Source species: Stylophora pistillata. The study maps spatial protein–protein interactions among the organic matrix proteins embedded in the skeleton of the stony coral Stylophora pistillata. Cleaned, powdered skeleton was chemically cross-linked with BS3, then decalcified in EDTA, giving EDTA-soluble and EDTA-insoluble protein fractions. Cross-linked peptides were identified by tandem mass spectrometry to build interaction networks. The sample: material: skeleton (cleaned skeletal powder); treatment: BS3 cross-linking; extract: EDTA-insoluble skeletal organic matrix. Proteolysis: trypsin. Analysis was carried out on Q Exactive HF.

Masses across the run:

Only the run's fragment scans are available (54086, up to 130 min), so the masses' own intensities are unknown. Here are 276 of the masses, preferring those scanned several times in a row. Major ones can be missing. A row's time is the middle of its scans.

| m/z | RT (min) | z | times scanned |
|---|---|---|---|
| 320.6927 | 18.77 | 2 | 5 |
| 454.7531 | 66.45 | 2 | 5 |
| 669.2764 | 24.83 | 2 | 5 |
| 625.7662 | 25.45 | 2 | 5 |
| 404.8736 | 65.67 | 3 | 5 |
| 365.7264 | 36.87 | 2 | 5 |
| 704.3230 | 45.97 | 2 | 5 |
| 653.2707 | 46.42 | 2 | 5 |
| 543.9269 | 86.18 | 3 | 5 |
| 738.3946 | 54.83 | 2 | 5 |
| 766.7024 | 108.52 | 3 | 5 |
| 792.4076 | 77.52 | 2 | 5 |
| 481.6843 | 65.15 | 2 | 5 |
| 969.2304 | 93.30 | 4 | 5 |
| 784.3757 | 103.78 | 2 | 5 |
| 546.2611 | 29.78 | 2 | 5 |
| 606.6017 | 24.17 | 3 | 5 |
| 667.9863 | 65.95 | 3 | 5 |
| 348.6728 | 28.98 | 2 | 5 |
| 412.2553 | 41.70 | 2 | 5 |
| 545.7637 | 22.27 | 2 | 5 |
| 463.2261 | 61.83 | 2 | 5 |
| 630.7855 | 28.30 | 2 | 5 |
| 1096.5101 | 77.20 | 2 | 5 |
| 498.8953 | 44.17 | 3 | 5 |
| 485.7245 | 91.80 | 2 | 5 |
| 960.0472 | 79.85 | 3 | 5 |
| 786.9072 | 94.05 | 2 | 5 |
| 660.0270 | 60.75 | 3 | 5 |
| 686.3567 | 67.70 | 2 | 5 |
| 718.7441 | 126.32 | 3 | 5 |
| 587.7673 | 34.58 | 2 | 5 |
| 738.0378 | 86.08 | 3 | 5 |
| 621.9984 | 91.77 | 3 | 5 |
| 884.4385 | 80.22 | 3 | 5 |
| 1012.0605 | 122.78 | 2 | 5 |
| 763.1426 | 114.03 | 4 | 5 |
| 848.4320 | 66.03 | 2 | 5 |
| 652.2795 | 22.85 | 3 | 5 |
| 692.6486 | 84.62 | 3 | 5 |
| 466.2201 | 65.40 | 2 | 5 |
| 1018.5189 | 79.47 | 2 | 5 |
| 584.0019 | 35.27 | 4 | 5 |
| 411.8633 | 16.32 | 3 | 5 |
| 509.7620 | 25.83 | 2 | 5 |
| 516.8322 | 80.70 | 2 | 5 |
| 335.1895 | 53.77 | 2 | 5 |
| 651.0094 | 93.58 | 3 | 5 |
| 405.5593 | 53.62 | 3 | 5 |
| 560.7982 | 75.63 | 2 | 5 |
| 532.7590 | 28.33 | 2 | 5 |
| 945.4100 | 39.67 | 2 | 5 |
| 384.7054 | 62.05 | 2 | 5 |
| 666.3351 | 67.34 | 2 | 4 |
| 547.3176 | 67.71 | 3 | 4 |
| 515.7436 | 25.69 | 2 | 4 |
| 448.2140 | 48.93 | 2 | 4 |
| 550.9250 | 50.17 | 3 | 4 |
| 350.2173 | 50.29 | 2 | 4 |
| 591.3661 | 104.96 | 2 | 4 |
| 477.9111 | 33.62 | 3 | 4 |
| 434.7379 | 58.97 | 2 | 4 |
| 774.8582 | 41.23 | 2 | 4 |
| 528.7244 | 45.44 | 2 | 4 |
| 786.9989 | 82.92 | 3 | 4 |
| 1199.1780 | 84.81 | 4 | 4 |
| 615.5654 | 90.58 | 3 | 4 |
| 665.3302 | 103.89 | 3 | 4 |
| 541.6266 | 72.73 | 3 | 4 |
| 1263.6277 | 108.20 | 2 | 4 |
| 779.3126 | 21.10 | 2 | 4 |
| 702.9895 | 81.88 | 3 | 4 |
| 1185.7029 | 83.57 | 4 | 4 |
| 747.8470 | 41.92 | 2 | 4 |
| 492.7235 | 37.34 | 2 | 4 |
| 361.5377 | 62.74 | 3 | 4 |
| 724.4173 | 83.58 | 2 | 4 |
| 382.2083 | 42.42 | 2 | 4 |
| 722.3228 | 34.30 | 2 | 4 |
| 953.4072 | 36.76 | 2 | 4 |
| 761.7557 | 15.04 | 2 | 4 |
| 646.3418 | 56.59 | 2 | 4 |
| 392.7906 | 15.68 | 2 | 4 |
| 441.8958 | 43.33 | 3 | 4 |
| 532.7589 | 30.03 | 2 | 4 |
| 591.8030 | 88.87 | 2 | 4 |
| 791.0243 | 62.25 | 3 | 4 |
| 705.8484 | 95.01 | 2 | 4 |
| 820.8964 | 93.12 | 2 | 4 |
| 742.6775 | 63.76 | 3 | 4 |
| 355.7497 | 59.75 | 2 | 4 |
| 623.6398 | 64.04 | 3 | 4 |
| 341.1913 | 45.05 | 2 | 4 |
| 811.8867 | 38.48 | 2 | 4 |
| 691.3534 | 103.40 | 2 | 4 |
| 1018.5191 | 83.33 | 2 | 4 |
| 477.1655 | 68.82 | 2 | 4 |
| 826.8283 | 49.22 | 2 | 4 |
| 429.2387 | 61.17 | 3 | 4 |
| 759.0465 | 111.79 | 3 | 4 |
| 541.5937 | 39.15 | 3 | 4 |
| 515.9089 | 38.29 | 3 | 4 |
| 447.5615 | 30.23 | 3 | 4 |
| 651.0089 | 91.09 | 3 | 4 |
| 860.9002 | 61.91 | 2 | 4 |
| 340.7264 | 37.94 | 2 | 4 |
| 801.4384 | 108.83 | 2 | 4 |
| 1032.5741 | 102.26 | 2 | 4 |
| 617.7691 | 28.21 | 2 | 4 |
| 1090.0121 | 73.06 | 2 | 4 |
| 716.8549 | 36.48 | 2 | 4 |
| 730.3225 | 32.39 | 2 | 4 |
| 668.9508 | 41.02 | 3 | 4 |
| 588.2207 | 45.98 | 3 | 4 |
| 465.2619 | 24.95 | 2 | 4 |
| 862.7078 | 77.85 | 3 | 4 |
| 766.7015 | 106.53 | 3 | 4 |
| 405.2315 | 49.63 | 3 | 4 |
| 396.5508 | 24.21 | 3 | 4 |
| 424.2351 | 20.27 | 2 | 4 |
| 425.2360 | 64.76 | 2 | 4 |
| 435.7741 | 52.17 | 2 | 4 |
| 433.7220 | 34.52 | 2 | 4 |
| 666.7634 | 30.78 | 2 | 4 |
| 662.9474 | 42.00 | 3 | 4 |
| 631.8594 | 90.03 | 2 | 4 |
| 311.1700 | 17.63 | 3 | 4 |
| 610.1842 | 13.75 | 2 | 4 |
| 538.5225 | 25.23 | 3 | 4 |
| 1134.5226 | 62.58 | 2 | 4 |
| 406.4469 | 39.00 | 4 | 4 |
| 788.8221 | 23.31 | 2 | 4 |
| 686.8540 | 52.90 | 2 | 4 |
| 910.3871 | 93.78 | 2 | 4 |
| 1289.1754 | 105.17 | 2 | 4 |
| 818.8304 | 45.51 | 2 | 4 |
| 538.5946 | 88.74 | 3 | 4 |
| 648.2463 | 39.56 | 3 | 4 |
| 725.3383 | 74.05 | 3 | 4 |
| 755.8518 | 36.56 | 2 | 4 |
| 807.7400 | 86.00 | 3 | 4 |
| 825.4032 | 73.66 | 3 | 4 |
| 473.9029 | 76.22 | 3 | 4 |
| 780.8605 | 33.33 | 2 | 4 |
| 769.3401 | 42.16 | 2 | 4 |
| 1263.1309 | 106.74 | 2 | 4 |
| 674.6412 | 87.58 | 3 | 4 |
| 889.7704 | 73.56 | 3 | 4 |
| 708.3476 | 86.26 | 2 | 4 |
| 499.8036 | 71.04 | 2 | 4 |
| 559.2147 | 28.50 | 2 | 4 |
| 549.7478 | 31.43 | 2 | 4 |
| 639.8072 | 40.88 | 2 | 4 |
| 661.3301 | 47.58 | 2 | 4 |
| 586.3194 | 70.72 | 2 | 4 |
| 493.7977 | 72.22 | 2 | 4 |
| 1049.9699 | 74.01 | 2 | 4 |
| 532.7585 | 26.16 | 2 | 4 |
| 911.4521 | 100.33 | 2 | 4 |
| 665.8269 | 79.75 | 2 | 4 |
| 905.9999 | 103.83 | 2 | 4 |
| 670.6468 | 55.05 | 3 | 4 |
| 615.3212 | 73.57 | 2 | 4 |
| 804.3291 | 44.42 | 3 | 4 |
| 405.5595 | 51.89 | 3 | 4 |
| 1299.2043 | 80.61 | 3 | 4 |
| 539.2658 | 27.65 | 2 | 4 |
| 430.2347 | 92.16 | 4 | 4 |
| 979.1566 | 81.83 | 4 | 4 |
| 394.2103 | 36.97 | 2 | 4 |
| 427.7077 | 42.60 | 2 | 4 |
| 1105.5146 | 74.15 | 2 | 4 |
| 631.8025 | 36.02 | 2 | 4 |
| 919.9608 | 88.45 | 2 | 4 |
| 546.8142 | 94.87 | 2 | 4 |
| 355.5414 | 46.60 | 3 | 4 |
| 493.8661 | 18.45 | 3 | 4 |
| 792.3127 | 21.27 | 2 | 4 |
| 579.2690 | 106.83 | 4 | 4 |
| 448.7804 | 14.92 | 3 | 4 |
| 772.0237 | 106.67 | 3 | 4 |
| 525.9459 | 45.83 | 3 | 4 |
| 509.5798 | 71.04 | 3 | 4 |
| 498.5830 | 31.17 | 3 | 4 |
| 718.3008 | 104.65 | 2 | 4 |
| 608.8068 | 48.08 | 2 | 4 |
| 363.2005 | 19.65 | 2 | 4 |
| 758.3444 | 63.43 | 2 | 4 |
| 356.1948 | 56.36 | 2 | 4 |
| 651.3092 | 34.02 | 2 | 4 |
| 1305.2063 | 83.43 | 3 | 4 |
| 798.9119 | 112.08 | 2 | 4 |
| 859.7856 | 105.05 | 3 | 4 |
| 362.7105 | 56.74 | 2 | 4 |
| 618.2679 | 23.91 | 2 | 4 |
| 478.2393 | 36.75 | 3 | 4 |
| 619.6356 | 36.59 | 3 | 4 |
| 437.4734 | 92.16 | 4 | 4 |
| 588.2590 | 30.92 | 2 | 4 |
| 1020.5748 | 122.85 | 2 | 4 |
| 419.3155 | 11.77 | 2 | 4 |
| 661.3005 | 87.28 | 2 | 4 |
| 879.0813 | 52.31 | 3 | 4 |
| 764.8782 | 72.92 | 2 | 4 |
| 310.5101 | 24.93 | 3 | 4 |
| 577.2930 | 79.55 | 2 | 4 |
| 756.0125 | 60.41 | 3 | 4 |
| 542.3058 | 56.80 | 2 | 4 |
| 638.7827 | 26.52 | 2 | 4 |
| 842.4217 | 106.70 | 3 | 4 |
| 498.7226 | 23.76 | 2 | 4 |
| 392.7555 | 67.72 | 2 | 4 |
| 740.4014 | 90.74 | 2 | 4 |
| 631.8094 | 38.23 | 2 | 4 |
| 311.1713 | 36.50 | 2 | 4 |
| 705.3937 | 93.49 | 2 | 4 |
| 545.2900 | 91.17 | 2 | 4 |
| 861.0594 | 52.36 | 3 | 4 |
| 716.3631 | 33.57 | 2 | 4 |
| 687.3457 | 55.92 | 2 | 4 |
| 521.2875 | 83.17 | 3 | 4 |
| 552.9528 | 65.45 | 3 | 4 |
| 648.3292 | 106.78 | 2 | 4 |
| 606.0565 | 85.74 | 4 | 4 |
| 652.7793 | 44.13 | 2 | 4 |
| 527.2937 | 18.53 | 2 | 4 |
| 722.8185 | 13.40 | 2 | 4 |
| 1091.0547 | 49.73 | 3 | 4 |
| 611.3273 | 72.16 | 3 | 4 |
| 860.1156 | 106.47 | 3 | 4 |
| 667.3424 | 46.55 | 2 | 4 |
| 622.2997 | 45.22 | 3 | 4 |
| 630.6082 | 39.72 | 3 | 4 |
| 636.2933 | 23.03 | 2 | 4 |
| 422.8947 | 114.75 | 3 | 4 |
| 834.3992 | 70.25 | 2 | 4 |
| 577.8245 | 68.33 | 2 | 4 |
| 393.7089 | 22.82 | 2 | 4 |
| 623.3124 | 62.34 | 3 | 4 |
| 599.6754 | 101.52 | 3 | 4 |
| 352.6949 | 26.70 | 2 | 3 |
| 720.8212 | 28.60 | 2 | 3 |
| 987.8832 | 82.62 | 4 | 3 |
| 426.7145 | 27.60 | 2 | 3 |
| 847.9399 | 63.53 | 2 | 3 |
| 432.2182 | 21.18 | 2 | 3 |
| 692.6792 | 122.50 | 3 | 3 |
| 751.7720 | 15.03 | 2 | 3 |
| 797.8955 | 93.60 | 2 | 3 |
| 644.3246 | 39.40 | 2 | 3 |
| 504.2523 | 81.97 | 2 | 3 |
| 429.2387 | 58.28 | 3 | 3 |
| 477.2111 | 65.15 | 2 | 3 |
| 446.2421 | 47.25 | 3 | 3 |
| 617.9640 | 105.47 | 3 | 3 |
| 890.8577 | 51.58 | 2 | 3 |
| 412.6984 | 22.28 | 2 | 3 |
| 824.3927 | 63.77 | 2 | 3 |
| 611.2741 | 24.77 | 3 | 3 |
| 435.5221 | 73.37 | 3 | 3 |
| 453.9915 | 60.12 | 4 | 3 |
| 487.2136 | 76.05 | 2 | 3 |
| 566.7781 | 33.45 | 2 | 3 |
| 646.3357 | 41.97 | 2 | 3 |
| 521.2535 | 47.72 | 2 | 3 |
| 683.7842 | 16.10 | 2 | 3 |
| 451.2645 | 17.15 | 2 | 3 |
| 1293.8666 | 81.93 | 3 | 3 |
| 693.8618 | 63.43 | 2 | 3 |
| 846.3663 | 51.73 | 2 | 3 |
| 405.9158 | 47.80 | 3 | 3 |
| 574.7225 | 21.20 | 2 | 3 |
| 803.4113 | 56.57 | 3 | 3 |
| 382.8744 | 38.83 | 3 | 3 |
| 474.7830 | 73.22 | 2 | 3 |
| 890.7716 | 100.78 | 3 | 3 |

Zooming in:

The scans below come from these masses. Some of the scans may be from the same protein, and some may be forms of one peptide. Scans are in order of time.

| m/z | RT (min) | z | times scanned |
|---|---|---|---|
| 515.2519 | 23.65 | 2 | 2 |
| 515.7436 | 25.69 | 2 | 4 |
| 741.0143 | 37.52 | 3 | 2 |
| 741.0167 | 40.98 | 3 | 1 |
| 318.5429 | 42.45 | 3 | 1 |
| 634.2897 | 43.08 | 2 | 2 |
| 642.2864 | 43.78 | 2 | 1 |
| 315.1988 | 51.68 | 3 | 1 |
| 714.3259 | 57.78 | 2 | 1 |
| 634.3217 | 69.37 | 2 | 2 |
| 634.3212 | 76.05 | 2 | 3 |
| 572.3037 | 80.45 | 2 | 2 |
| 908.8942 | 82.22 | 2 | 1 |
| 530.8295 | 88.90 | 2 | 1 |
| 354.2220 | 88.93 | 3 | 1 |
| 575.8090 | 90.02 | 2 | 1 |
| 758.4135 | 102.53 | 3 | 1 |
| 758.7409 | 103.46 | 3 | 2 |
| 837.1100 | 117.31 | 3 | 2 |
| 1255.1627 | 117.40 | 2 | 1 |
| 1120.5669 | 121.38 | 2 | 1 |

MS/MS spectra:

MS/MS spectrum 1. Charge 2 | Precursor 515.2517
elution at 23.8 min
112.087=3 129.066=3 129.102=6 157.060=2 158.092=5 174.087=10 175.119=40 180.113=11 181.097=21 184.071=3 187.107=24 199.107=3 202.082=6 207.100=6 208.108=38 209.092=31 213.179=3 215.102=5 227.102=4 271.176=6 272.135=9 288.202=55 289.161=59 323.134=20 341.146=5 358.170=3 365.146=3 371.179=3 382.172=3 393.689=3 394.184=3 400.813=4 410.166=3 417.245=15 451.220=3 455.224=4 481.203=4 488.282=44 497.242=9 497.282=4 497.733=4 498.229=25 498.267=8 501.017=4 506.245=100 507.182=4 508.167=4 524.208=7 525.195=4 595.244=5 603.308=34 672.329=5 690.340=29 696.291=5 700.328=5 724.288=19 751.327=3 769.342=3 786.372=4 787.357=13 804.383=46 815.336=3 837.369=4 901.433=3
Ranking:
1. QPNSDAELR (0.99)
From: Vitellogenin (AWC38_SpisGene2954, A0A2B4SSW5)
Peaks accounted for: y1 +R (175.119); y2 +L (288.202); y3 +E (417.245); y4 +A (488.282); y5 +D (603.308); y6 +S (690.340); y7 +N (804.383); y8 +P (901.433); y8++ (451.220); y1-NH3 (158.092); y2-NH3 (271.176); y6-H2O (672.329); y7-H2O (786.372); y7-NH3 (787.357); y7-H2O++ (393.689); y7-NH3++ (394.184); b2-H2O (208.108); b2-NH3 (209.092); b3-NH3 (323.134); b4-NH3 (410.166); b5-H2O (524.208); b5-NH3 (525.195); b6-H2O (595.244); b7-H2O (724.288); b8-H2O (837.369); precursor-H2O++ (506.245); internal NS-CO (174.087); internal NS-H2O (184.071); internal NS (202.082); imm. R-NH3 (112.087)

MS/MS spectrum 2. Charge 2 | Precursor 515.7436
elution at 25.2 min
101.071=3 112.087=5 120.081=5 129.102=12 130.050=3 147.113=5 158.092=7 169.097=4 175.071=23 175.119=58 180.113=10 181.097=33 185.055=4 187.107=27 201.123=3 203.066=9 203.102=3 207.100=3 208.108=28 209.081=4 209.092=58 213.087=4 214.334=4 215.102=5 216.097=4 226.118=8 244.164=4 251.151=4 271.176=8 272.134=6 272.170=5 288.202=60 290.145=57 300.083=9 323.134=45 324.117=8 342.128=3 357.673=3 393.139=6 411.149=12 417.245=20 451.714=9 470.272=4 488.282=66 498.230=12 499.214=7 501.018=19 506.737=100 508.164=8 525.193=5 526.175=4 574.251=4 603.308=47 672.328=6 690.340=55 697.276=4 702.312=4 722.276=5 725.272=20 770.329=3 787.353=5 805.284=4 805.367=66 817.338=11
Against scan 1, this peptide measures about 0.98 Da heavier. Shared peaks include scan 1's y1, y2, y3, y4, y5 and y6. Moved by the same mass, divided by the ion's charge: scan 1's y7 to 805.367, y8++ to 451.714.
Ranking:
1. QPN[Deamidated]SDAELR (0.99)
From: Vitellogenin (AWC38_SpisGene2954, A0A2B4SSW5)
Peaks accounted for: y1 +R (175.119); y2 +L (288.202); y3 +E (417.245); y4 +A (488.282); y5 +D (603.308); y6 +S (690.340); y7 +N[Deamidated] (805.367); y8++ +P (451.714); b2 +QP (226.118); y1-NH3 (158.092); y2-NH3 (271.176); y4-H2O (470.272); y6-H2O (672.328); y7-H2O (787.353); b2-H2O (208.108); b2-NH3 (209.092); b3-H2O (323.134); b3-NH3 (324.117); b4-NH3 (411.149); b5-H2O (525.193); b5-NH3 (526.175); b7-H2O (725.272); a1 (101.071); precursor-H2O++ (506.737); internal N[Deamidated]S-CO (175.071); internal N[Deamidated]S-H2O (185.055); internal N[Deamidated]S (203.066); internal PN[Deamidated] (213.087); imm. R-NH3 (112.087)

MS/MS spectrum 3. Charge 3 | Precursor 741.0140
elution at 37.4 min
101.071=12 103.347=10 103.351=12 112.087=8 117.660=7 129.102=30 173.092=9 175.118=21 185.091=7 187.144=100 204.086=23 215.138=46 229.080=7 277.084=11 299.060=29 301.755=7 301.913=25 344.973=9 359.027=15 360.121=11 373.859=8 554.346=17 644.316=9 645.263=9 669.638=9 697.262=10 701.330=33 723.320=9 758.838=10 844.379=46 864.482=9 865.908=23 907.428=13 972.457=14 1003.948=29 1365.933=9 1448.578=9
Ranking:
1. TLEM[Oxidation]TLDDGEKKPEDEAQR (0.90)
From: Vitellogenin (AWC38_SpisGene2954, A0A2B4SSW5)
Peaks accounted for: y1 +R (175.118); y7 (844.379); y8 +K (972.457); y12++ (701.330); y13++ +D (758.838); y15++ +TL (865.908); y17++ +EM[Oxidation] (1003.948); y17+++ (669.638); b2 +TL (215.138); a2 (187.144); internal EM[Oxidation] (277.084); imm. Q (101.071); imm. R-NH3 (112.087)

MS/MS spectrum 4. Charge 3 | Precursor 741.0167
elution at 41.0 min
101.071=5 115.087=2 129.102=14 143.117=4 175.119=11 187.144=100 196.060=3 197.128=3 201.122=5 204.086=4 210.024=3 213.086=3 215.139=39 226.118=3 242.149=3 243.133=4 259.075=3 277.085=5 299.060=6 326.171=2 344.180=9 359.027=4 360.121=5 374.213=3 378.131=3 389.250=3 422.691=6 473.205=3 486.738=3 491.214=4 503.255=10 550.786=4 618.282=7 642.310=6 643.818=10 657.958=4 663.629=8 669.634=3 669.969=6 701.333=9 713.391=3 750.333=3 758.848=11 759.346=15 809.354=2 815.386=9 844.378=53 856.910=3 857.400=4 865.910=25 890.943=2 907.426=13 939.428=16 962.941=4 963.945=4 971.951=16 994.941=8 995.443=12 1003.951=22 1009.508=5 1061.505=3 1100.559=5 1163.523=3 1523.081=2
The same precursor as scan 3, but 4 min later. Shared peaks include scan 3's b2, y1, y7, y12++, y13++, y15++, y17++ and y17+++.
Ranking:
1. TLEM[Oxidation]TLDDGEKKPEDEAQR (0.99)
From: Vitellogenin (AWC38_SpisGene2954, A0A2B4SSW5)
Peaks accounted for: y1 +R (175.119); y3 +AQ (374.213); y4 +E (503.255); y5 +D (618.282); y7 +PE (844.378); y7++ (422.691); y8++ +K (486.738); y9 +K (1100.559); y9++ (550.786); y11++ +GE (643.818); y12++ +D (701.333); y13++ +D (758.848); y14++ +L (815.386); y15++ +T (865.910); y16++ +M[Oxidation] (939.428); y17++ +E (1003.951); y17+++ (669.634); b2 +TL (215.139); b3 +E (344.180); b4 +M[Oxidation] (491.214); y13-NH3++ (750.333); y15-H2O++ (856.910); y15-NH3++ (857.400); y16-CH4SO++ (907.426); y17-CH4SO++ (971.951); y17-H2O++ (994.941); y17-NH3++ (995.443); b2-H2O (197.128); b3-H2O (326.171); b4-H2O (473.205); a2 (187.144); internal LE (243.133); internal EM[Oxidation]-H2O (259.075); internal EM[Oxidation] (277.085); internal EM[Oxidation]T-H2O (360.121); internal EM[Oxidation]T (378.131); imm. Q (101.071); y17+++ isotope (669.969); y13++ isotope (759.346)

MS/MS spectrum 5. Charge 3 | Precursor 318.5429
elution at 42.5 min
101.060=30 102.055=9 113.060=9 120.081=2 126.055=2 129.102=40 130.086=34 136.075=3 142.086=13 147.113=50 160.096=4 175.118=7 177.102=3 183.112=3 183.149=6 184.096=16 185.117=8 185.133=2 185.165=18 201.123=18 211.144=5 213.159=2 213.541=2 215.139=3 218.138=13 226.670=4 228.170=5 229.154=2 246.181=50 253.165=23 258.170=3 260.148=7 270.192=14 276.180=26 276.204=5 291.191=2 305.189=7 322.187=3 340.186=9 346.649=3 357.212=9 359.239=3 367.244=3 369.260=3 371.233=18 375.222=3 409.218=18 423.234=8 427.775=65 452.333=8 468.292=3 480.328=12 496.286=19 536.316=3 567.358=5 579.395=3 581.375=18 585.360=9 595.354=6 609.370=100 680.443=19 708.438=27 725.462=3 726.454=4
Ranking:
1. VLRPIEVK (0.99)
From: Vitellogenin (AWC38_SpisGene2954, A0A2B4SSW5)
Peaks accounted for: y1 +K (147.113); y2 +V (246.181); y3 +E (375.222); y5 +PI (585.360); y6++ +R (371.233); y7++ +L (427.775); b2 +VL (213.159); b3 +R (369.260); b3++ (185.133); b5 +PI (579.395); b6 +E (708.438); y1-H2O (129.102); y1-NH3 (130.086); y2-H2O (228.170); y2-NH3 (229.154); y3-H2O (357.212); a2 (185.165); a6 (680.443); internal PIE (340.186); internal LRP (367.244); internal LRPI (480.328); internal RPIE (496.286); imm. E (102.055)

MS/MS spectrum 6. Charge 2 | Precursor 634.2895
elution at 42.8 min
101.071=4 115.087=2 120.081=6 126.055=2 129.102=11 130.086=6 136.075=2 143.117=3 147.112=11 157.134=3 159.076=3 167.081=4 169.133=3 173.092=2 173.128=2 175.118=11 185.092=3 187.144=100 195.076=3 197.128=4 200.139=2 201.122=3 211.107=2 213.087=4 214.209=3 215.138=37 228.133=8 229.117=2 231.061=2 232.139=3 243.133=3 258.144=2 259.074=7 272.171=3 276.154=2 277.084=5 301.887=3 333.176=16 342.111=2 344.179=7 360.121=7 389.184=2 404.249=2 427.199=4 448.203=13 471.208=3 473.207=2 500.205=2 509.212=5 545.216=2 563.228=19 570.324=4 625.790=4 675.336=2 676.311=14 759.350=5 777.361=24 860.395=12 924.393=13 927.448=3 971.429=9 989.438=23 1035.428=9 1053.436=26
Compared with scan 4, the neutral mass is about 953.46 Da lighter. Recurring here: that scan's b2 and b3. Moved by the same mass, divided by the ion's charge: that scan's y15++ to 389.184 (y7++ here).
Ranking:
1. TLEM[Oxidation]TLDDGEK (0.99)
From: Vitellogenin (AWC38_SpisGene2954, A0A2B4SSW5)
Peaks accounted for: y1 +K (147.112); y2 +E (276.154); y3 +G (333.176); y4 +D (448.203); y5 +D (563.228); y6 +L (676.311); y7 +T (777.361); y7++ (389.184); y8 +M[Oxidation] (924.393); y9 +E (1053.436); b2 +TL (215.138); b3 +E (344.179); y1-H2O (129.102); y1-NH3 (130.086); y2-H2O (258.144); y5-H2O (545.216); y7-H2O (759.350); y8-CH4SO (860.395); y9-CH4SO (989.438); y9-H2O (1035.428); b2-H2O (197.128); b4-H2O (473.207); a2 (187.144); internal LD-CO (201.122); internal LD (229.117); internal DD (231.061); internal LE (243.133); internal EM[Oxidation]-H2O (259.074); internal EM[Oxidation] (277.084)

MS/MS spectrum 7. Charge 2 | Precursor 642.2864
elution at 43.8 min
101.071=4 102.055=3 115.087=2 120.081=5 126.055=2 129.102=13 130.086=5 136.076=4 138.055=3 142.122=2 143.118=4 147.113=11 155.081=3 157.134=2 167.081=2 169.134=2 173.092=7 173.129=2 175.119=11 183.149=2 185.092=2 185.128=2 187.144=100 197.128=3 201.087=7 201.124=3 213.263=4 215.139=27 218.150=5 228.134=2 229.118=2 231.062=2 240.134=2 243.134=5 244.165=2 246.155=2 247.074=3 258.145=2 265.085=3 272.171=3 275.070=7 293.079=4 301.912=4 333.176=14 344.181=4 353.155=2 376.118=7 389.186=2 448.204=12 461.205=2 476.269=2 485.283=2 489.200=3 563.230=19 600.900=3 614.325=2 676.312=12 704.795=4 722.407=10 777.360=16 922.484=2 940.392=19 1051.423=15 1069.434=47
Relative to scan 6, the neutral mass is about 15.99 Da heavier. Shared peaks include that scan's b3, y1, y3, y4, y5, y6, y7 and y7++. Moved by the same mass: that scan's y8 to 940.392, y9 to 1069.434.
Ranking:
1. TLEM[Dioxidation]TLDDGEK (0.90)
From: Vitellogenin (AWC38_SpisGene2954, A0A2B4SSW5)
Peaks accounted for: y1 +K (147.113); y3 +GE (333.176); y4 +D (448.204); y5 +D (563.230); y6 +L (676.312); y7 +T (777.360); y7++ (389.186); y8 +M[Dioxidation] (940.392); y9 +E (1069.434); b2 +TL (215.139); b3 +E (344.181); y1-H2O (129.102); y1-NH3 (130.086); y2-H2O (258.145); y9-H2O (1051.423); b2-H2O (197.128); b4-H2O (489.200); a2 (187.144); internal LD-CO (201.124); internal LD (229.118); internal DD (231.062); internal LE (243.134); internal M[Dioxidation]T-H2O (247.074); internal M[Dioxidation]T (265.085); internal EM[Dioxidation]-H2O (275.070); internal EM[Dioxidation] (293.079); imm. E (102.055)

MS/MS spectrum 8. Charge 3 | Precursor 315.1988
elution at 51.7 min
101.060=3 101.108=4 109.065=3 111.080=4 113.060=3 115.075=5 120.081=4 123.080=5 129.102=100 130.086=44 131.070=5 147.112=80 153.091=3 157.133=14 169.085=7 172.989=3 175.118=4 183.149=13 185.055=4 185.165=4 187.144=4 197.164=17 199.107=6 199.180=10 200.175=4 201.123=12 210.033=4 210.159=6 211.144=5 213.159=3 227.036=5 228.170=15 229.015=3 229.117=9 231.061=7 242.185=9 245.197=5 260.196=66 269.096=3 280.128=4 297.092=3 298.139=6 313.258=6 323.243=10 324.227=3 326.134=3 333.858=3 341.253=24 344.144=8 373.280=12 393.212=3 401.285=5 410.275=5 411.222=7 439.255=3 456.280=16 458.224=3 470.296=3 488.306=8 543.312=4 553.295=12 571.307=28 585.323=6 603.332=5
Ranking:
1. KVIN[Deamidated]DLIK (0.90)
2. KVIN[Deamidated]DLLK (0.05)
The sequence fits with Ile and with Leu.
From: Vitellogenin (AWC38_SpisGene2954, A0A2B4SSW5)
Peaks accounted for (top candidate): y1 +K (147.112); y2 +I (260.196); y3 +L (373.280); y3++ (187.144); y4 +D (488.306); y5 +N[Deamidated] (603.332); b2 +KV (228.170); b3 +I (341.253); b4 +N[Deamidated] (456.280); b5 +D (571.307); y1-H2O (129.102); y1-NH3 (130.086); y2-H2O (242.185); y4-H2O (470.296); y5-H2O (585.323); b2-H2O (210.159); b2-NH3 (211.144); b3-H2O (323.243); b3-NH3 (324.227); b4-NH3 (439.255); b5-H2O (553.295); a1 (101.108); a2 (200.175); a3 (313.258); a5 (543.312); internal VI-CO (185.165); internal IN[Deamidated]-CO (201.123); internal VI (213.159); internal IN[Deamidated] (229.117); internal N[Deamidated]D (231.061); internal IN[Deamidated]D (344.144)

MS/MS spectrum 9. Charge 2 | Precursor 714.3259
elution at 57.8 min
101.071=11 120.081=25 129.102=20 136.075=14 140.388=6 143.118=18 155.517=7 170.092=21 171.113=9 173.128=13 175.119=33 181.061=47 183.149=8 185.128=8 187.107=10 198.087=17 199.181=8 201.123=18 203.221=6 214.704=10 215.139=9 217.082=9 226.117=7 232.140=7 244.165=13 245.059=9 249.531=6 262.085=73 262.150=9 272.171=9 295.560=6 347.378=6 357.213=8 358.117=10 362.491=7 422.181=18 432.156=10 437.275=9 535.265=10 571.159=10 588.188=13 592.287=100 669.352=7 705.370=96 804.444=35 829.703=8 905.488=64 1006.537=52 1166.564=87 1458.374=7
Ranking:
1. NM[Oxidation]C[Carbamidomethyl]TTVLGLC[Carbamidomethyl]SR (0.99)
From: Vitellogenin (AWC38_SpisGene2954, A0A2B4SSW5)
Peaks accounted for: y1 +R (175.119); y2 +S (262.150); y3 +C[Carbamidomethyl] (422.181); y4 +L (535.265); y5 +G (592.287); y6 +L (705.370); y7 +V (804.444); y8 +T (905.488); y9 +T (1006.537); y10 +C[Carbamidomethyl] (1166.564); b2 +NM[Oxidation] (262.085); b2-CH4SO (198.087); b2-NH3 (245.059); b3-CH4SO (358.117); internal LG-CO (143.118); internal LG (171.113); internal TV-CO (173.128); internal TV (201.123)

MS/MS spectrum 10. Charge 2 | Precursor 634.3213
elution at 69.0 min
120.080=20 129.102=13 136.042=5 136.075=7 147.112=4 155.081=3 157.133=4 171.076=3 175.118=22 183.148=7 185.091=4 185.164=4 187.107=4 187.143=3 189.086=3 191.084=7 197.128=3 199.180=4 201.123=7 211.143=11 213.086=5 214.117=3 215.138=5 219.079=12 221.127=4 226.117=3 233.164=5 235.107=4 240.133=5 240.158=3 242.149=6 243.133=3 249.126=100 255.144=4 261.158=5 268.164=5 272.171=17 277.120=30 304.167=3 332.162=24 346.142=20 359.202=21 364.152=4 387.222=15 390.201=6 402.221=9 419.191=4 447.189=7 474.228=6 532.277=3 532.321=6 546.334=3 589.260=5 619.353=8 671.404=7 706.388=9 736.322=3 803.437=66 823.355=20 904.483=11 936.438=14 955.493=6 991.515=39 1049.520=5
Ranking:
1. M[Dioxidation]ISTPSSFIPR (0.85)
From: Vitellogenin (AWC38_SpisGene2954, A0A2B4SSW5)
Peaks accounted for: y1 +R (175.118); y2 +P (272.171); y4 +FI (532.321); y5 +S (619.353); y6 +S (706.388); y7 +P (803.437); y7++ (402.221); y8 +T (904.483); y9 +S (991.515); b2 +M[Dioxidation]I (277.120); b3 +S (364.152); b7 (736.322); y2-NH3 (255.144); b3-H2O (346.142); b4-H2O (447.189); a1 (136.042); a2 (249.126); internal ST-H2O (171.076); internal IP-CO (183.148); internal PS (185.091); internal ST (189.086); internal IS (201.123); internal IP (211.143); internal FI-CO (233.164); internal SF (235.107); internal FI (261.158); internal PSSF (419.191); internal PSSFI (532.277); imm. F (120.080)

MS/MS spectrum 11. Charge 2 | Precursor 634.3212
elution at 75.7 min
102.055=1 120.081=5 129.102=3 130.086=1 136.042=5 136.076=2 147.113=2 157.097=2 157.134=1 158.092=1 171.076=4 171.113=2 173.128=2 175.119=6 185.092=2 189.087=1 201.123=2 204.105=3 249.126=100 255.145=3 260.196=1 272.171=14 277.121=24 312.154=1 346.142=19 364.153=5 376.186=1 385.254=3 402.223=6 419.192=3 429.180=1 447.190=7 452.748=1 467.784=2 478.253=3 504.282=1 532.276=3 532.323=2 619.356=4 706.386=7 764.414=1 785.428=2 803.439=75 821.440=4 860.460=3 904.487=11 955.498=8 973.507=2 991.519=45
The same precursor as scan 10, but 7 min later. The peaks in common include that scan's y2, y4, y5, y6, y7, y7++, y8 and y9.
Ranking:
1. M[Dioxidation]ISTPSSFIPR (0.85)
From: Vitellogenin (AWC38_SpisGene2954, A0A2B4SSW5)
Peaks accounted for: y1 +R (175.119); y2 +P (272.171); y3 +I (385.254); y4 +F (532.323); y5 +S (619.356); y6 +S (706.386); y7 +P (803.439); y7++ (402.223); y8 +T (904.487); y8++ (452.748); y9 +S (991.519); b2 +M[Dioxidation]I (277.121); b3 +S (364.153); y1-NH3 (158.092); y2-NH3 (255.145); y7-H2O (785.428); y9-H2O (973.507); b3-H2O (346.142); b4-H2O (447.190); a1 (136.042); a2 (249.126); internal PS-CO (157.097); internal ST-H2O (171.076); internal IS-CO (173.128); internal PS (185.092); internal ST (189.087); internal IS (201.123); internal PSSF (419.192); internal PSSFI (532.276); imm. F (120.081)

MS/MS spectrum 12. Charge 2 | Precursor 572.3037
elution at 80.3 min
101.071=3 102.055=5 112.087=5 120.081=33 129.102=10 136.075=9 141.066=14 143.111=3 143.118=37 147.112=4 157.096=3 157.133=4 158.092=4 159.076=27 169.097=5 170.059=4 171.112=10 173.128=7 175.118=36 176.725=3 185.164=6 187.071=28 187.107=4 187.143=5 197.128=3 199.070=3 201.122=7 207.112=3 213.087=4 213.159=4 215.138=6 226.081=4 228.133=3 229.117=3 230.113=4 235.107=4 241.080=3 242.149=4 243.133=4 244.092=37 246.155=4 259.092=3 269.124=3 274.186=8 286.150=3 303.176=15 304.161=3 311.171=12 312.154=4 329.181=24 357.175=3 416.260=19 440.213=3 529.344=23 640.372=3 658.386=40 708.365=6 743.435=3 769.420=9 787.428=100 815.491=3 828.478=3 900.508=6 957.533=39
Ranking:
1. GEGIQ[Deamidated]ELLQR (0.99)
From: Vitellogenin (AWC38_SpisGene2954, A0A2B4SSW5)
Peaks accounted for: y1 +R (175.118); y2 +Q (303.176); y3 +L (416.260); y4 +L (529.344); y5 +E (658.386); y6 +Q[Deamidated] (787.428); y7 +I (900.508); y8 +G (957.533); b2 +GE (187.071); b3 +G (244.092); b4 +I (357.175); y1-NH3 (158.092); y2-NH3 (286.150); y5-H2O (640.372); y6-H2O (769.420); b3-H2O (226.081); a2 (159.076); a4 (329.181); internal GI-CO (143.118); internal GI (171.112); internal IQ[Deamidated]-CO (215.138); internal Q[Deamidated]E-H2O (241.080); internal LQ (242.149); internal IQ[Deamidated] (243.133); internal Q[Deamidated]E (259.092); imm. Q (101.071); imm. E (102.055); imm. R-NH3 (112.087)

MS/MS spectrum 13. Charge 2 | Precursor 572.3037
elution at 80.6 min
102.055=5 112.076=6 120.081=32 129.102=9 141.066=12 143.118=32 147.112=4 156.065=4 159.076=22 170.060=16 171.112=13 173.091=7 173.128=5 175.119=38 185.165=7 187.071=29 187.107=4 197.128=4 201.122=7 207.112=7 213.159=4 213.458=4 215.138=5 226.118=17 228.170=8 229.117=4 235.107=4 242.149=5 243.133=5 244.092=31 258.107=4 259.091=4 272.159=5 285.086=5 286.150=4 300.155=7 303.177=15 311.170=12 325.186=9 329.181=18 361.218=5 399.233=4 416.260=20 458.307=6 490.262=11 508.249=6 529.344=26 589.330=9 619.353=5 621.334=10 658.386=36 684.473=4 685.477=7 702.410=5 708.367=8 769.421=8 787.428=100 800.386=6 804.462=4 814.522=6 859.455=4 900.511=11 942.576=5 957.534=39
Same precursor as scan 12 and at about the same time. Recurring here: that scan's y1, y2, y3, y4, y5, y6, y7 and y8.
Ranking:
1. GEGIQ[Deamidated]ELLQR (0.99)
From: Vitellogenin (AWC38_SpisGene2954, A0A2B4SSW5)
Peaks accounted for: y1 +R (175.119); y2 +Q (303.177); y3 +L (416.260); y4 +L (529.344); y5 +E (658.386); y6 +Q[Deamidated] (787.428); y7 +I (900.511); y8 +G (957.534); b2 +GE (187.071); b3 +G (244.092); y2-NH3 (286.150); y3-NH3 (399.233); y6-H2O (769.421); a2 (159.076); internal GI-CO (143.118); internal GI (171.112); internal IQ[Deamidated]-CO (215.138); internal LQ (242.149); internal IQ[Deamidated] (243.133); internal Q[Deamidated]E (259.091); internal EGI (300.155); imm. E (102.055)

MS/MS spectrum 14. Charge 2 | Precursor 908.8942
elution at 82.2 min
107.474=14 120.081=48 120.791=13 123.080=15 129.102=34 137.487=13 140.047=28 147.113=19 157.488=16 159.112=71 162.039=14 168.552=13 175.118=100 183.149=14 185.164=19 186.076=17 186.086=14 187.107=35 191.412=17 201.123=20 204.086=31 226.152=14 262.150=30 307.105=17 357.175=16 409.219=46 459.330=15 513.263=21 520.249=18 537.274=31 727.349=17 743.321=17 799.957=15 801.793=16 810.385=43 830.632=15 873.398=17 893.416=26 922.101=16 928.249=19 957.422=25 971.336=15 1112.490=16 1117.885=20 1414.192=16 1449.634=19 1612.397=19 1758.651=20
Ranking:
1. SVEENNWM[Oxidation]SWQFSR with an M+1 precursor (0.99)
From: Vitellogenin (AWC38_SpisGene2954, A0A2B4SSW5)
Peaks accounted for: y1 +R (175.118); y2 +S (262.150); y3 +F (409.219); y4 +Q (537.274); y6 +SW (810.385); y7 +M[Oxidation] (957.422); b2 +SV (187.107); y4-NH3 (520.249); y7-CH4SO (893.416); a2 (159.112); imm. F (120.081)

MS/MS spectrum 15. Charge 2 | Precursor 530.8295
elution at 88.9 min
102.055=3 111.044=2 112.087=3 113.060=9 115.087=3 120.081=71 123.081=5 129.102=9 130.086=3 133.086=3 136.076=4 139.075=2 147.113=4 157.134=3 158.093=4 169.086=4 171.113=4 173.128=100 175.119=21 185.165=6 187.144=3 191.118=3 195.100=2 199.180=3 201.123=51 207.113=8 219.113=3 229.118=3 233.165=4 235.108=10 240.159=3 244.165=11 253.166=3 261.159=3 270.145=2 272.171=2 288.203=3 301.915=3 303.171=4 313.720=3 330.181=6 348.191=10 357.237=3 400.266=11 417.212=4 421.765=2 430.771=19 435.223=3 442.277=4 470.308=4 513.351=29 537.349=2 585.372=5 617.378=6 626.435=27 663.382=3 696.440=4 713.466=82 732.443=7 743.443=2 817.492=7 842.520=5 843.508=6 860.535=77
Ranking:
1. SLFSLLRPK (0.99)
From: Vitellogenin (AWC38_SpisGene2954, A0A2B4SSW5)
Peaks accounted for: y1 +K (147.113); y2 +P (244.165); y3 +R (400.266); y4 +L (513.351); y5 +L (626.435); y5++ (313.720); y6 +S (713.466); y6++ (357.237); y7 +F (860.535); y7++ (430.771); b2 +SL (201.123); b3 +F (348.191); b4 +S (435.223); b7 +LLR (817.492); y1-H2O (129.102); y1-NH3 (130.086); y6-NH3 (696.440); y7-H2O (842.520); y7-NH3 (843.508); y7-H2O++ (421.765); b3-H2O (330.181); b4-H2O (417.212); a2 (173.128); internal FS-CO (207.113); internal LF-CO (233.165); internal FS (235.108); internal LF (261.159); internal SLLR (470.308); imm. R-NH3 (112.087); imm. F (120.081)

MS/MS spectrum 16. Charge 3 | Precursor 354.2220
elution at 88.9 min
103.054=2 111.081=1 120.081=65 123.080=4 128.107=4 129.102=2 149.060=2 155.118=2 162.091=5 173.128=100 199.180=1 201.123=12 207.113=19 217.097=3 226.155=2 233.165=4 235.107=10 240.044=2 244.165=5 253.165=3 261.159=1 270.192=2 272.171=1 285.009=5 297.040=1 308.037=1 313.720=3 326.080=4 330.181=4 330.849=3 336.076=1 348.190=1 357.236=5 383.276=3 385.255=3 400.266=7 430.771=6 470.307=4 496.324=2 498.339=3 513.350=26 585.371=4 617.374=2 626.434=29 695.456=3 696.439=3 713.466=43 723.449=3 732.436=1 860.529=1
Same neutral mass as scan 15, in a different charge state and at about the same time. The peaks in common include that scan's y3, y4, y5, y5++, y6, y6++, y7 and y7++.
Ranking:
1. SLFSLLRPK (0.99)
From: Vitellogenin (AWC38_SpisGene2954, A0A2B4SSW5)
Peaks accounted for: y2 +PK (244.165); y3 +R (400.266); y4 +L (513.350); y5 +L (626.434); y5++ (313.720); y6 +S (713.466); y6++ (357.236); y7 +F (860.529); y7++ (430.771); b2 +SL (201.123); b3 +F (348.190); y1-H2O (129.102); y2-H2O (226.155); y4-NH3 (496.324); y6-H2O (695.456); y6-NH3 (696.439); b3-H2O (330.181); a2 (173.128); internal FS-CO (207.113); internal FS-H2O (217.097); internal LF-CO (233.165); internal FS (235.107); internal LF (261.159); internal LR (270.192); internal LLR (383.276); internal SLLR (470.307); imm. F (120.081)

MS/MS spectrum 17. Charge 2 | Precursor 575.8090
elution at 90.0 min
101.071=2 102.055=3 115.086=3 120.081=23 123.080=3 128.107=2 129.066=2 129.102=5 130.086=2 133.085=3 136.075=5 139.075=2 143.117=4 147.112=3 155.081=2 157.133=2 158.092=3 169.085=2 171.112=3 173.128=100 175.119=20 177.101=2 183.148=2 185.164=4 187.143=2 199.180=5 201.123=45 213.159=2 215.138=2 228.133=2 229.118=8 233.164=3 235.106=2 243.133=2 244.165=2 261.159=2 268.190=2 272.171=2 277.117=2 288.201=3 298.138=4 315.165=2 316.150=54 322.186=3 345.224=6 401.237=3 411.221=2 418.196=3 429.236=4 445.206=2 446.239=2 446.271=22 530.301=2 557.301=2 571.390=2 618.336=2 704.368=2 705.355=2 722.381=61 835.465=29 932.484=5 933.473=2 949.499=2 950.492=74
Ranking:
1. SLN[Deamidated]LFETGIR (0.99)
From: Vitellogenin (AWC38_SpisGene2954, A0A2B4SSW5)
Peaks accounted for: y1 +R (175.119); y2 +I (288.201); y3 +G (345.224); y4 +T (446.271); y6 +FE (722.381); y7 +L (835.465); y8 +N[Deamidated] (950.492); b2 +SL (201.123); b3 +N[Deamidated] (316.150); b4 +L (429.236); y1-NH3 (158.092); y5-H2O (557.301); y6-H2O (704.368); y8-H2O (932.484); y8-NH3 (933.473); b3-H2O (298.138); b4-H2O (411.221); a2 (173.128); a4 (401.237); internal GI-CO (143.117); internal GI (171.112); internal LN[Deamidated] (229.118); internal LF-CO (233.164); internal LF (261.159); internal FE (277.117); imm. E (102.055); imm. F (120.081)

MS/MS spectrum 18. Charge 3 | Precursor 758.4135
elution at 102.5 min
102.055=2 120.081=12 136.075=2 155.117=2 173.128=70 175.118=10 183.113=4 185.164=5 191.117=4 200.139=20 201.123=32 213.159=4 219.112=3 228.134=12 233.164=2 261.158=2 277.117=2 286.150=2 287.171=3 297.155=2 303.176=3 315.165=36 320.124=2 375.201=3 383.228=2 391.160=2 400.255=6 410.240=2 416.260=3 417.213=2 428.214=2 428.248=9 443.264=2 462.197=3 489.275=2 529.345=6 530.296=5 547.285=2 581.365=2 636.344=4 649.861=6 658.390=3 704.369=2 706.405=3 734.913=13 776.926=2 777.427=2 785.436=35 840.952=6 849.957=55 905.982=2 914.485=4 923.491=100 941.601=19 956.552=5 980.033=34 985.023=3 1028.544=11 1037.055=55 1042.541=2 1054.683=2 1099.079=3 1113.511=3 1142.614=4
Against scan 12, the neutral mass is about 1129.63 Da heavier. Shared peaks include that scan's y1, y2, y3, y4 and y5.
Ranking:
1. SLNLFETGIRGEGIQELLQR (0.99)
From: Vitellogenin (AWC38_SpisGene2954, A0A2B4SSW5)
Peaks accounted for: y1 +R (175.118); y2 +Q (303.176); y3 +L (416.260); y4 +L (529.345); y5 +E (658.390); y8 +GIQ (956.552); y10 +GE (1142.614); y11++ +R (649.861); y12++ +I (706.405); y13++ +G (734.913); y14++ +T (785.436); y15++ +E (849.957); y16++ +F (923.491); y17++ +L (980.033); y18++ +N (1037.055); b2 +SL (201.123); b3 +N (315.165); b4 +L (428.248); y2-NH3 (286.150); y14-NH3++ (776.926); y15-H2O++ (840.952); y16-H2O++ (914.485); y18-NH3++ (1028.544); b2-H2O (183.113); b3-H2O (297.155); b4-H2O (410.240); a2 (173.128); a3 (287.171); a4 (400.255); internal LN-CO (200.139); internal LN (228.134); internal LF-CO (233.164); internal LF (261.158); internal FE (277.117); internal NLF (375.201); internal EGIQ (428.214); imm. E (102.055); imm. F (120.081); y14-NH3++ isotope (777.427)

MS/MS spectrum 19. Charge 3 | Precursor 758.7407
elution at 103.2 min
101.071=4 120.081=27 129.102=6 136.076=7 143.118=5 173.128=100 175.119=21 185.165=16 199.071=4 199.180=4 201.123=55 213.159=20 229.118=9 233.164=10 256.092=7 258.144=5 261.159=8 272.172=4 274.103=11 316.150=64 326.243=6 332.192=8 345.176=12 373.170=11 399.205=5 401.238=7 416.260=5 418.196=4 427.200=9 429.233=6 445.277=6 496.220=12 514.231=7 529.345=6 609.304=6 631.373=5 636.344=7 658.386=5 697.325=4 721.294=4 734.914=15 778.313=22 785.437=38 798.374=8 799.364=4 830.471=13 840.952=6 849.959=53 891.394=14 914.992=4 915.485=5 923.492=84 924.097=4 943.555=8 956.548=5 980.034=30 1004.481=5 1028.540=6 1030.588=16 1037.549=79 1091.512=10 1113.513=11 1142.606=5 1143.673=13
Against scan 18, this peptide measures about 0.98 Da heavier. The peaks in common include that scan's y5, y8, y10, y13++, y14++, y15++, y16++ and y17++. Moved by the same mass, divided by the ion's charge: that scan's b3 to 316.150, b4 to 429.233, y18++ to 1037.549.
Ranking:
1. SLN[Deamidated]LFETGIRGEGIQELLQR (0.99)
From: Vitellogenin (AWC38_SpisGene2954, A0A2B4SSW5)
Peaks accounted for: y1 +R (175.119); y3 +LQ (416.260); y4 +L (529.345); y5 +E (658.386); y8 +GIQ (956.548); y10 +GE (1142.606); y13++ +GIR (734.914); y14++ +T (785.437); y15++ +E (849.959); y16++ +F (923.492); y17++ +L (980.034); y18++ +N[Deamidated] (1037.549); b2 +SL (201.123); b3 +N[Deamidated] (316.150); b4 +L (429.233); y15-H2O++ (840.952); y18-H2O++ (1028.540); a2 (173.128); a4 (401.238); internal LN[Deamidated] (229.118); internal LF-CO (233.164); internal LF (261.159); imm. Q (101.071); imm. F (120.081)

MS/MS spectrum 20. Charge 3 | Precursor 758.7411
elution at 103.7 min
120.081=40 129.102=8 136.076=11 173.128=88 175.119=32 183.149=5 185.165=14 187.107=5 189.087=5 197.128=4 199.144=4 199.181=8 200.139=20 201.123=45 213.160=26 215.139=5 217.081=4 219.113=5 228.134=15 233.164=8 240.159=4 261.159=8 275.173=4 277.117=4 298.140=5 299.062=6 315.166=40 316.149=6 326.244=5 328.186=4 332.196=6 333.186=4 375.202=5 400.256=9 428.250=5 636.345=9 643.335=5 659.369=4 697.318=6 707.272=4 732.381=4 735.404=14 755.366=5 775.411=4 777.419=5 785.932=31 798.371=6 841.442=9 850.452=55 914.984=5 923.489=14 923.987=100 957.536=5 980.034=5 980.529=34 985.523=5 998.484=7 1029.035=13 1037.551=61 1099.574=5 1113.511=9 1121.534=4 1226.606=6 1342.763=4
The same precursor as scan 19 and at about the same time. A modification may sit on another residue here, which would move the fragments between the two sites. Shared peaks include scan 19's b2, y1 and y18++.
Ranking:
1. SLNLFETGIRGEGIQELLQ[Deamidated]R (0.80)
2. SLNLFETGIRGEGIQ[Deamidated]ELLQR (0.05)
These differ only in where the modification sits.
From: Vitellogenin (AWC38_SpisGene2954, A0A2B4SSW5)
Peaks accounted for (top candidate): y1 +R (175.119); y5 (659.369); y8 +GIQ (957.536); y13++ (735.404); y14++ +T (785.932); y15++ +E (850.452); y16++ +F (923.987); y17++ +L (980.529); y18++ +N (1037.551); b2 +SL (201.123); b3 +N (315.166); b4 +L (428.250); y14-NH3++ (777.419); y15-H2O++ (841.442); y16-H2O++ (914.984); y18-NH3++ (1029.035); b3-NH3 (298.140); a2 (173.128); a4 (400.256); internal LN-CO (200.139); internal LN (228.134); internal LF-CO (233.164); internal LF (261.159); internal FE (277.117); internal NLF (375.202); imm. F (120.081)

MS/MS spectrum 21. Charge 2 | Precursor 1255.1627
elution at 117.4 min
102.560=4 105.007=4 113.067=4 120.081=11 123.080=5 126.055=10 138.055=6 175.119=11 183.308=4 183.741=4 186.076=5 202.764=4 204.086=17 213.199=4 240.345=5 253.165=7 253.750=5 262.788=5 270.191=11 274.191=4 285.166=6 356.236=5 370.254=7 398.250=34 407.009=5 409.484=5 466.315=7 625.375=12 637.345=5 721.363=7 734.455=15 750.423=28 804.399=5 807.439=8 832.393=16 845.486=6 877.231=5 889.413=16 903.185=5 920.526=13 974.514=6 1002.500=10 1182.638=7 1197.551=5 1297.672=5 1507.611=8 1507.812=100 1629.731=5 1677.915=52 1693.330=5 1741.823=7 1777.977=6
Ranking:
1. IRQPSC[Trioxidation]VGLPLDFSVDSVLFLR (0.35)
From: Vitellogenin (AWC38_SpisGene2954, A0A2B4SSW5), if the peptide is right
Peaks accounted for: y1 +R (175.119); y6 (734.455); y10 (1182.638); y11 +D (1297.672); y13 +PL (1507.812); y15 +GL (1677.915); b2 +IR (270.191); b3 +Q (398.250); b7 (832.393); b8 +G (889.413); b9 +L (1002.500); b2-NH3 (253.165); a3 (370.254); a7 (804.399); internal RQ (285.166); imm. F (120.081)

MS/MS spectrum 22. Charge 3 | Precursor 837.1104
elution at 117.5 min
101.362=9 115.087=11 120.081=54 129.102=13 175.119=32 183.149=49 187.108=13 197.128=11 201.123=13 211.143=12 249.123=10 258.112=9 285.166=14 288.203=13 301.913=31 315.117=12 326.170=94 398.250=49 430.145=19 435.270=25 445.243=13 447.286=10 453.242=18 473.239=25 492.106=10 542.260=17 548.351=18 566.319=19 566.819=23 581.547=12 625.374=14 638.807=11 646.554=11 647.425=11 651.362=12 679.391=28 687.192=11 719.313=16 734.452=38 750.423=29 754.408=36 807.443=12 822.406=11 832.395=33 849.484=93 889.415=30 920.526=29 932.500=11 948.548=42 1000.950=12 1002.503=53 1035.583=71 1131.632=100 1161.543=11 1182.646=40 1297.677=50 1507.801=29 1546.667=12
Ranking:
1. IRQPSC[Trioxidation]VGLPLDFSVDSVLFLR (0.85)
From: Vitellogenin (AWC38_SpisGene2954, A0A2B4SSW5)
Peaks accounted for: y1 +R (175.119); y2 +L (288.203); y3 +F (435.270); y4 +L (548.351); y5 +V (647.425); y6 +S (734.452); y7 +D (849.484); y8 +V (948.548); y9 +S (1035.583); y10 +F (1182.646); y11 +D (1297.677); y13 +PL (1507.801); y13++ (754.408); b3 +IRQ (398.250); b7 (832.395); b8 +G (889.415); b9 +L (1002.503); b15-NH3++ (822.406); internal LP-CO (183.149); internal SV (187.108); internal LP (211.143); internal RQ (285.166); internal PLD (326.170); internal PLDF (473.239); imm. F (120.081)

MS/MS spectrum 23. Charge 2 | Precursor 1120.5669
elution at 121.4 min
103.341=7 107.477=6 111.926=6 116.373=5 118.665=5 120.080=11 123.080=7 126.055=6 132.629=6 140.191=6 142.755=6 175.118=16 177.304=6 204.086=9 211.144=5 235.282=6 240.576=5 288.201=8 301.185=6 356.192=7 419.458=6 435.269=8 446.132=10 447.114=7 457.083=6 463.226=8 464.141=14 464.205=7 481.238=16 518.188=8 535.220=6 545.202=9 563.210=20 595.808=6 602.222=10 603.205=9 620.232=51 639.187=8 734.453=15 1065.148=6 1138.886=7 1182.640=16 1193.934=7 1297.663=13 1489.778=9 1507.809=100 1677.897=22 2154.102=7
Relative to scan 22, the neutral mass is about 269.19 Da lighter. Recurring here: that scan's y1, y2, y3, y6, y10, y11 and y13. Shifted by that mass: scan 22's b7 to 563.210 (b5 here), b8 to 620.232 (b6 here).
Ranking:
1. QPSC[Trioxidation]VGLPLDFSVDSVLFLR (0.85)
From: Vitellogenin (AWC38_SpisGene2954, A0A2B4SSW5)
Peaks accounted for: y1 +R (175.118); y2 +L (288.201); y3 +F (435.269); y6 +SVL (734.453); y10 (1182.640); y11 +D (1297.663); y13 +PL (1507.809); y15 +GL (1677.897); b4 (464.141); b5 +V (563.210); b6 +G (620.232); y13-H2O (1489.778); b4-H2O (446.132); b4-NH3 (447.114); b5-H2O (545.202); b6-H2O (602.222); b6-NH3 (603.205); internal LP (211.144); imm. F (120.080)

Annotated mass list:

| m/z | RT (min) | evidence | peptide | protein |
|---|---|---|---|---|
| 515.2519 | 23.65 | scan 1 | QPNSDAELR | Vitellogenin (A0A2B4SSW5) |
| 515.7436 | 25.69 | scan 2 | QPN[Deamidated]SDAELR | Vitellogenin (A0A2B4SSW5) |
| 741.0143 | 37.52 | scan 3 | TLEM[Oxidation]TLDDGEKKPEDEAQR | Vitellogenin (A0A2B4SSW5) |
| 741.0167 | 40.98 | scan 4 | TLEM[Oxidation]TLDDGEKKPEDEAQR | Vitellogenin (A0A2B4SSW5) |
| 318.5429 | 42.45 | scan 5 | VLRPIEVK | Vitellogenin (A0A2B4SSW5) |
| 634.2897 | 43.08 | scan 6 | TLEM[Oxidation]TLDDGEK | Vitellogenin (A0A2B4SSW5) |
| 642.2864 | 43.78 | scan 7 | TLEM[Dioxidation]TLDDGEK | Vitellogenin (A0A2B4SSW5) |
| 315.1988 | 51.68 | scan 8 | KVIN[Deamidated]DLIK | Vitellogenin (A0A2B4SSW5) |
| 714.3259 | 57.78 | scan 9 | NM[Oxidation]C[Carbamidomethyl]TTVLGLC[Carbamidomethyl]SR | Vitellogenin (A0A2B4SSW5) |
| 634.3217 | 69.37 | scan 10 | M[Dioxidation]ISTPSSFIPR | Vitellogenin (A0A2B4SSW5) |
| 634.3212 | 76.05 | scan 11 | M[Dioxidation]ISTPSSFIPR | Vitellogenin (A0A2B4SSW5) |
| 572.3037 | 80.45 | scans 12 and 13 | GEGIQ[Deamidated]ELLQR | Vitellogenin (A0A2B4SSW5) |
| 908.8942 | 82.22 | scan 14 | SVEENNWM[Oxidation]SWQFSR with an M+1 precursor | Vitellogenin (A0A2B4SSW5) |
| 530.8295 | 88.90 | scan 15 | SLFSLLRPK | Vitellogenin (A0A2B4SSW5) |
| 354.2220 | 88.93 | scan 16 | SLFSLLRPK | Vitellogenin (A0A2B4SSW5) |
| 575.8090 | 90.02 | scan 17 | SLN[Deamidated]LFETGIR | Vitellogenin (A0A2B4SSW5) |
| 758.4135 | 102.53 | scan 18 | SLNLFETGIRGEGIQELLQR | Vitellogenin (A0A2B4SSW5) |
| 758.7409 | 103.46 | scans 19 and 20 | SLN[Deamidated]LFETGIRGEGIQELLQR | Vitellogenin (A0A2B4SSW5) |
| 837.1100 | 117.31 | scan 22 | IRQPSC[Trioxidation]VGLPLDFSVDSVLFLR | Vitellogenin (A0A2B4SSW5) |
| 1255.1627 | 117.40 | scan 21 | IRQPSC[Trioxidation]VGLPLDFSVDSVLFLR (only a guess) | Vitellogenin (A0A2B4SSW5), if the peptide is right |
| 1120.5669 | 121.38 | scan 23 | QPSC[Trioxidation]VGLPLDFSVDSVLFLR | Vitellogenin (A0A2B4SSW5) |

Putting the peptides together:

- Scans 1, 2, 3, 4, 5, 6, 7, 8, 9, 10, 11, 12, 13, 14, 15, 16, 17, 18, 19, 20, 22 and 23: 14 peptides of Vitellogenin (AWC38_SpisGene2954, A0A2B4SSW5). These scans cover residues 157-175, 184-205, 281-292, 405-413, 514-524, 540-559, 572-580 and 660-689 of its 1551 residues. Scan 21 may belong here too.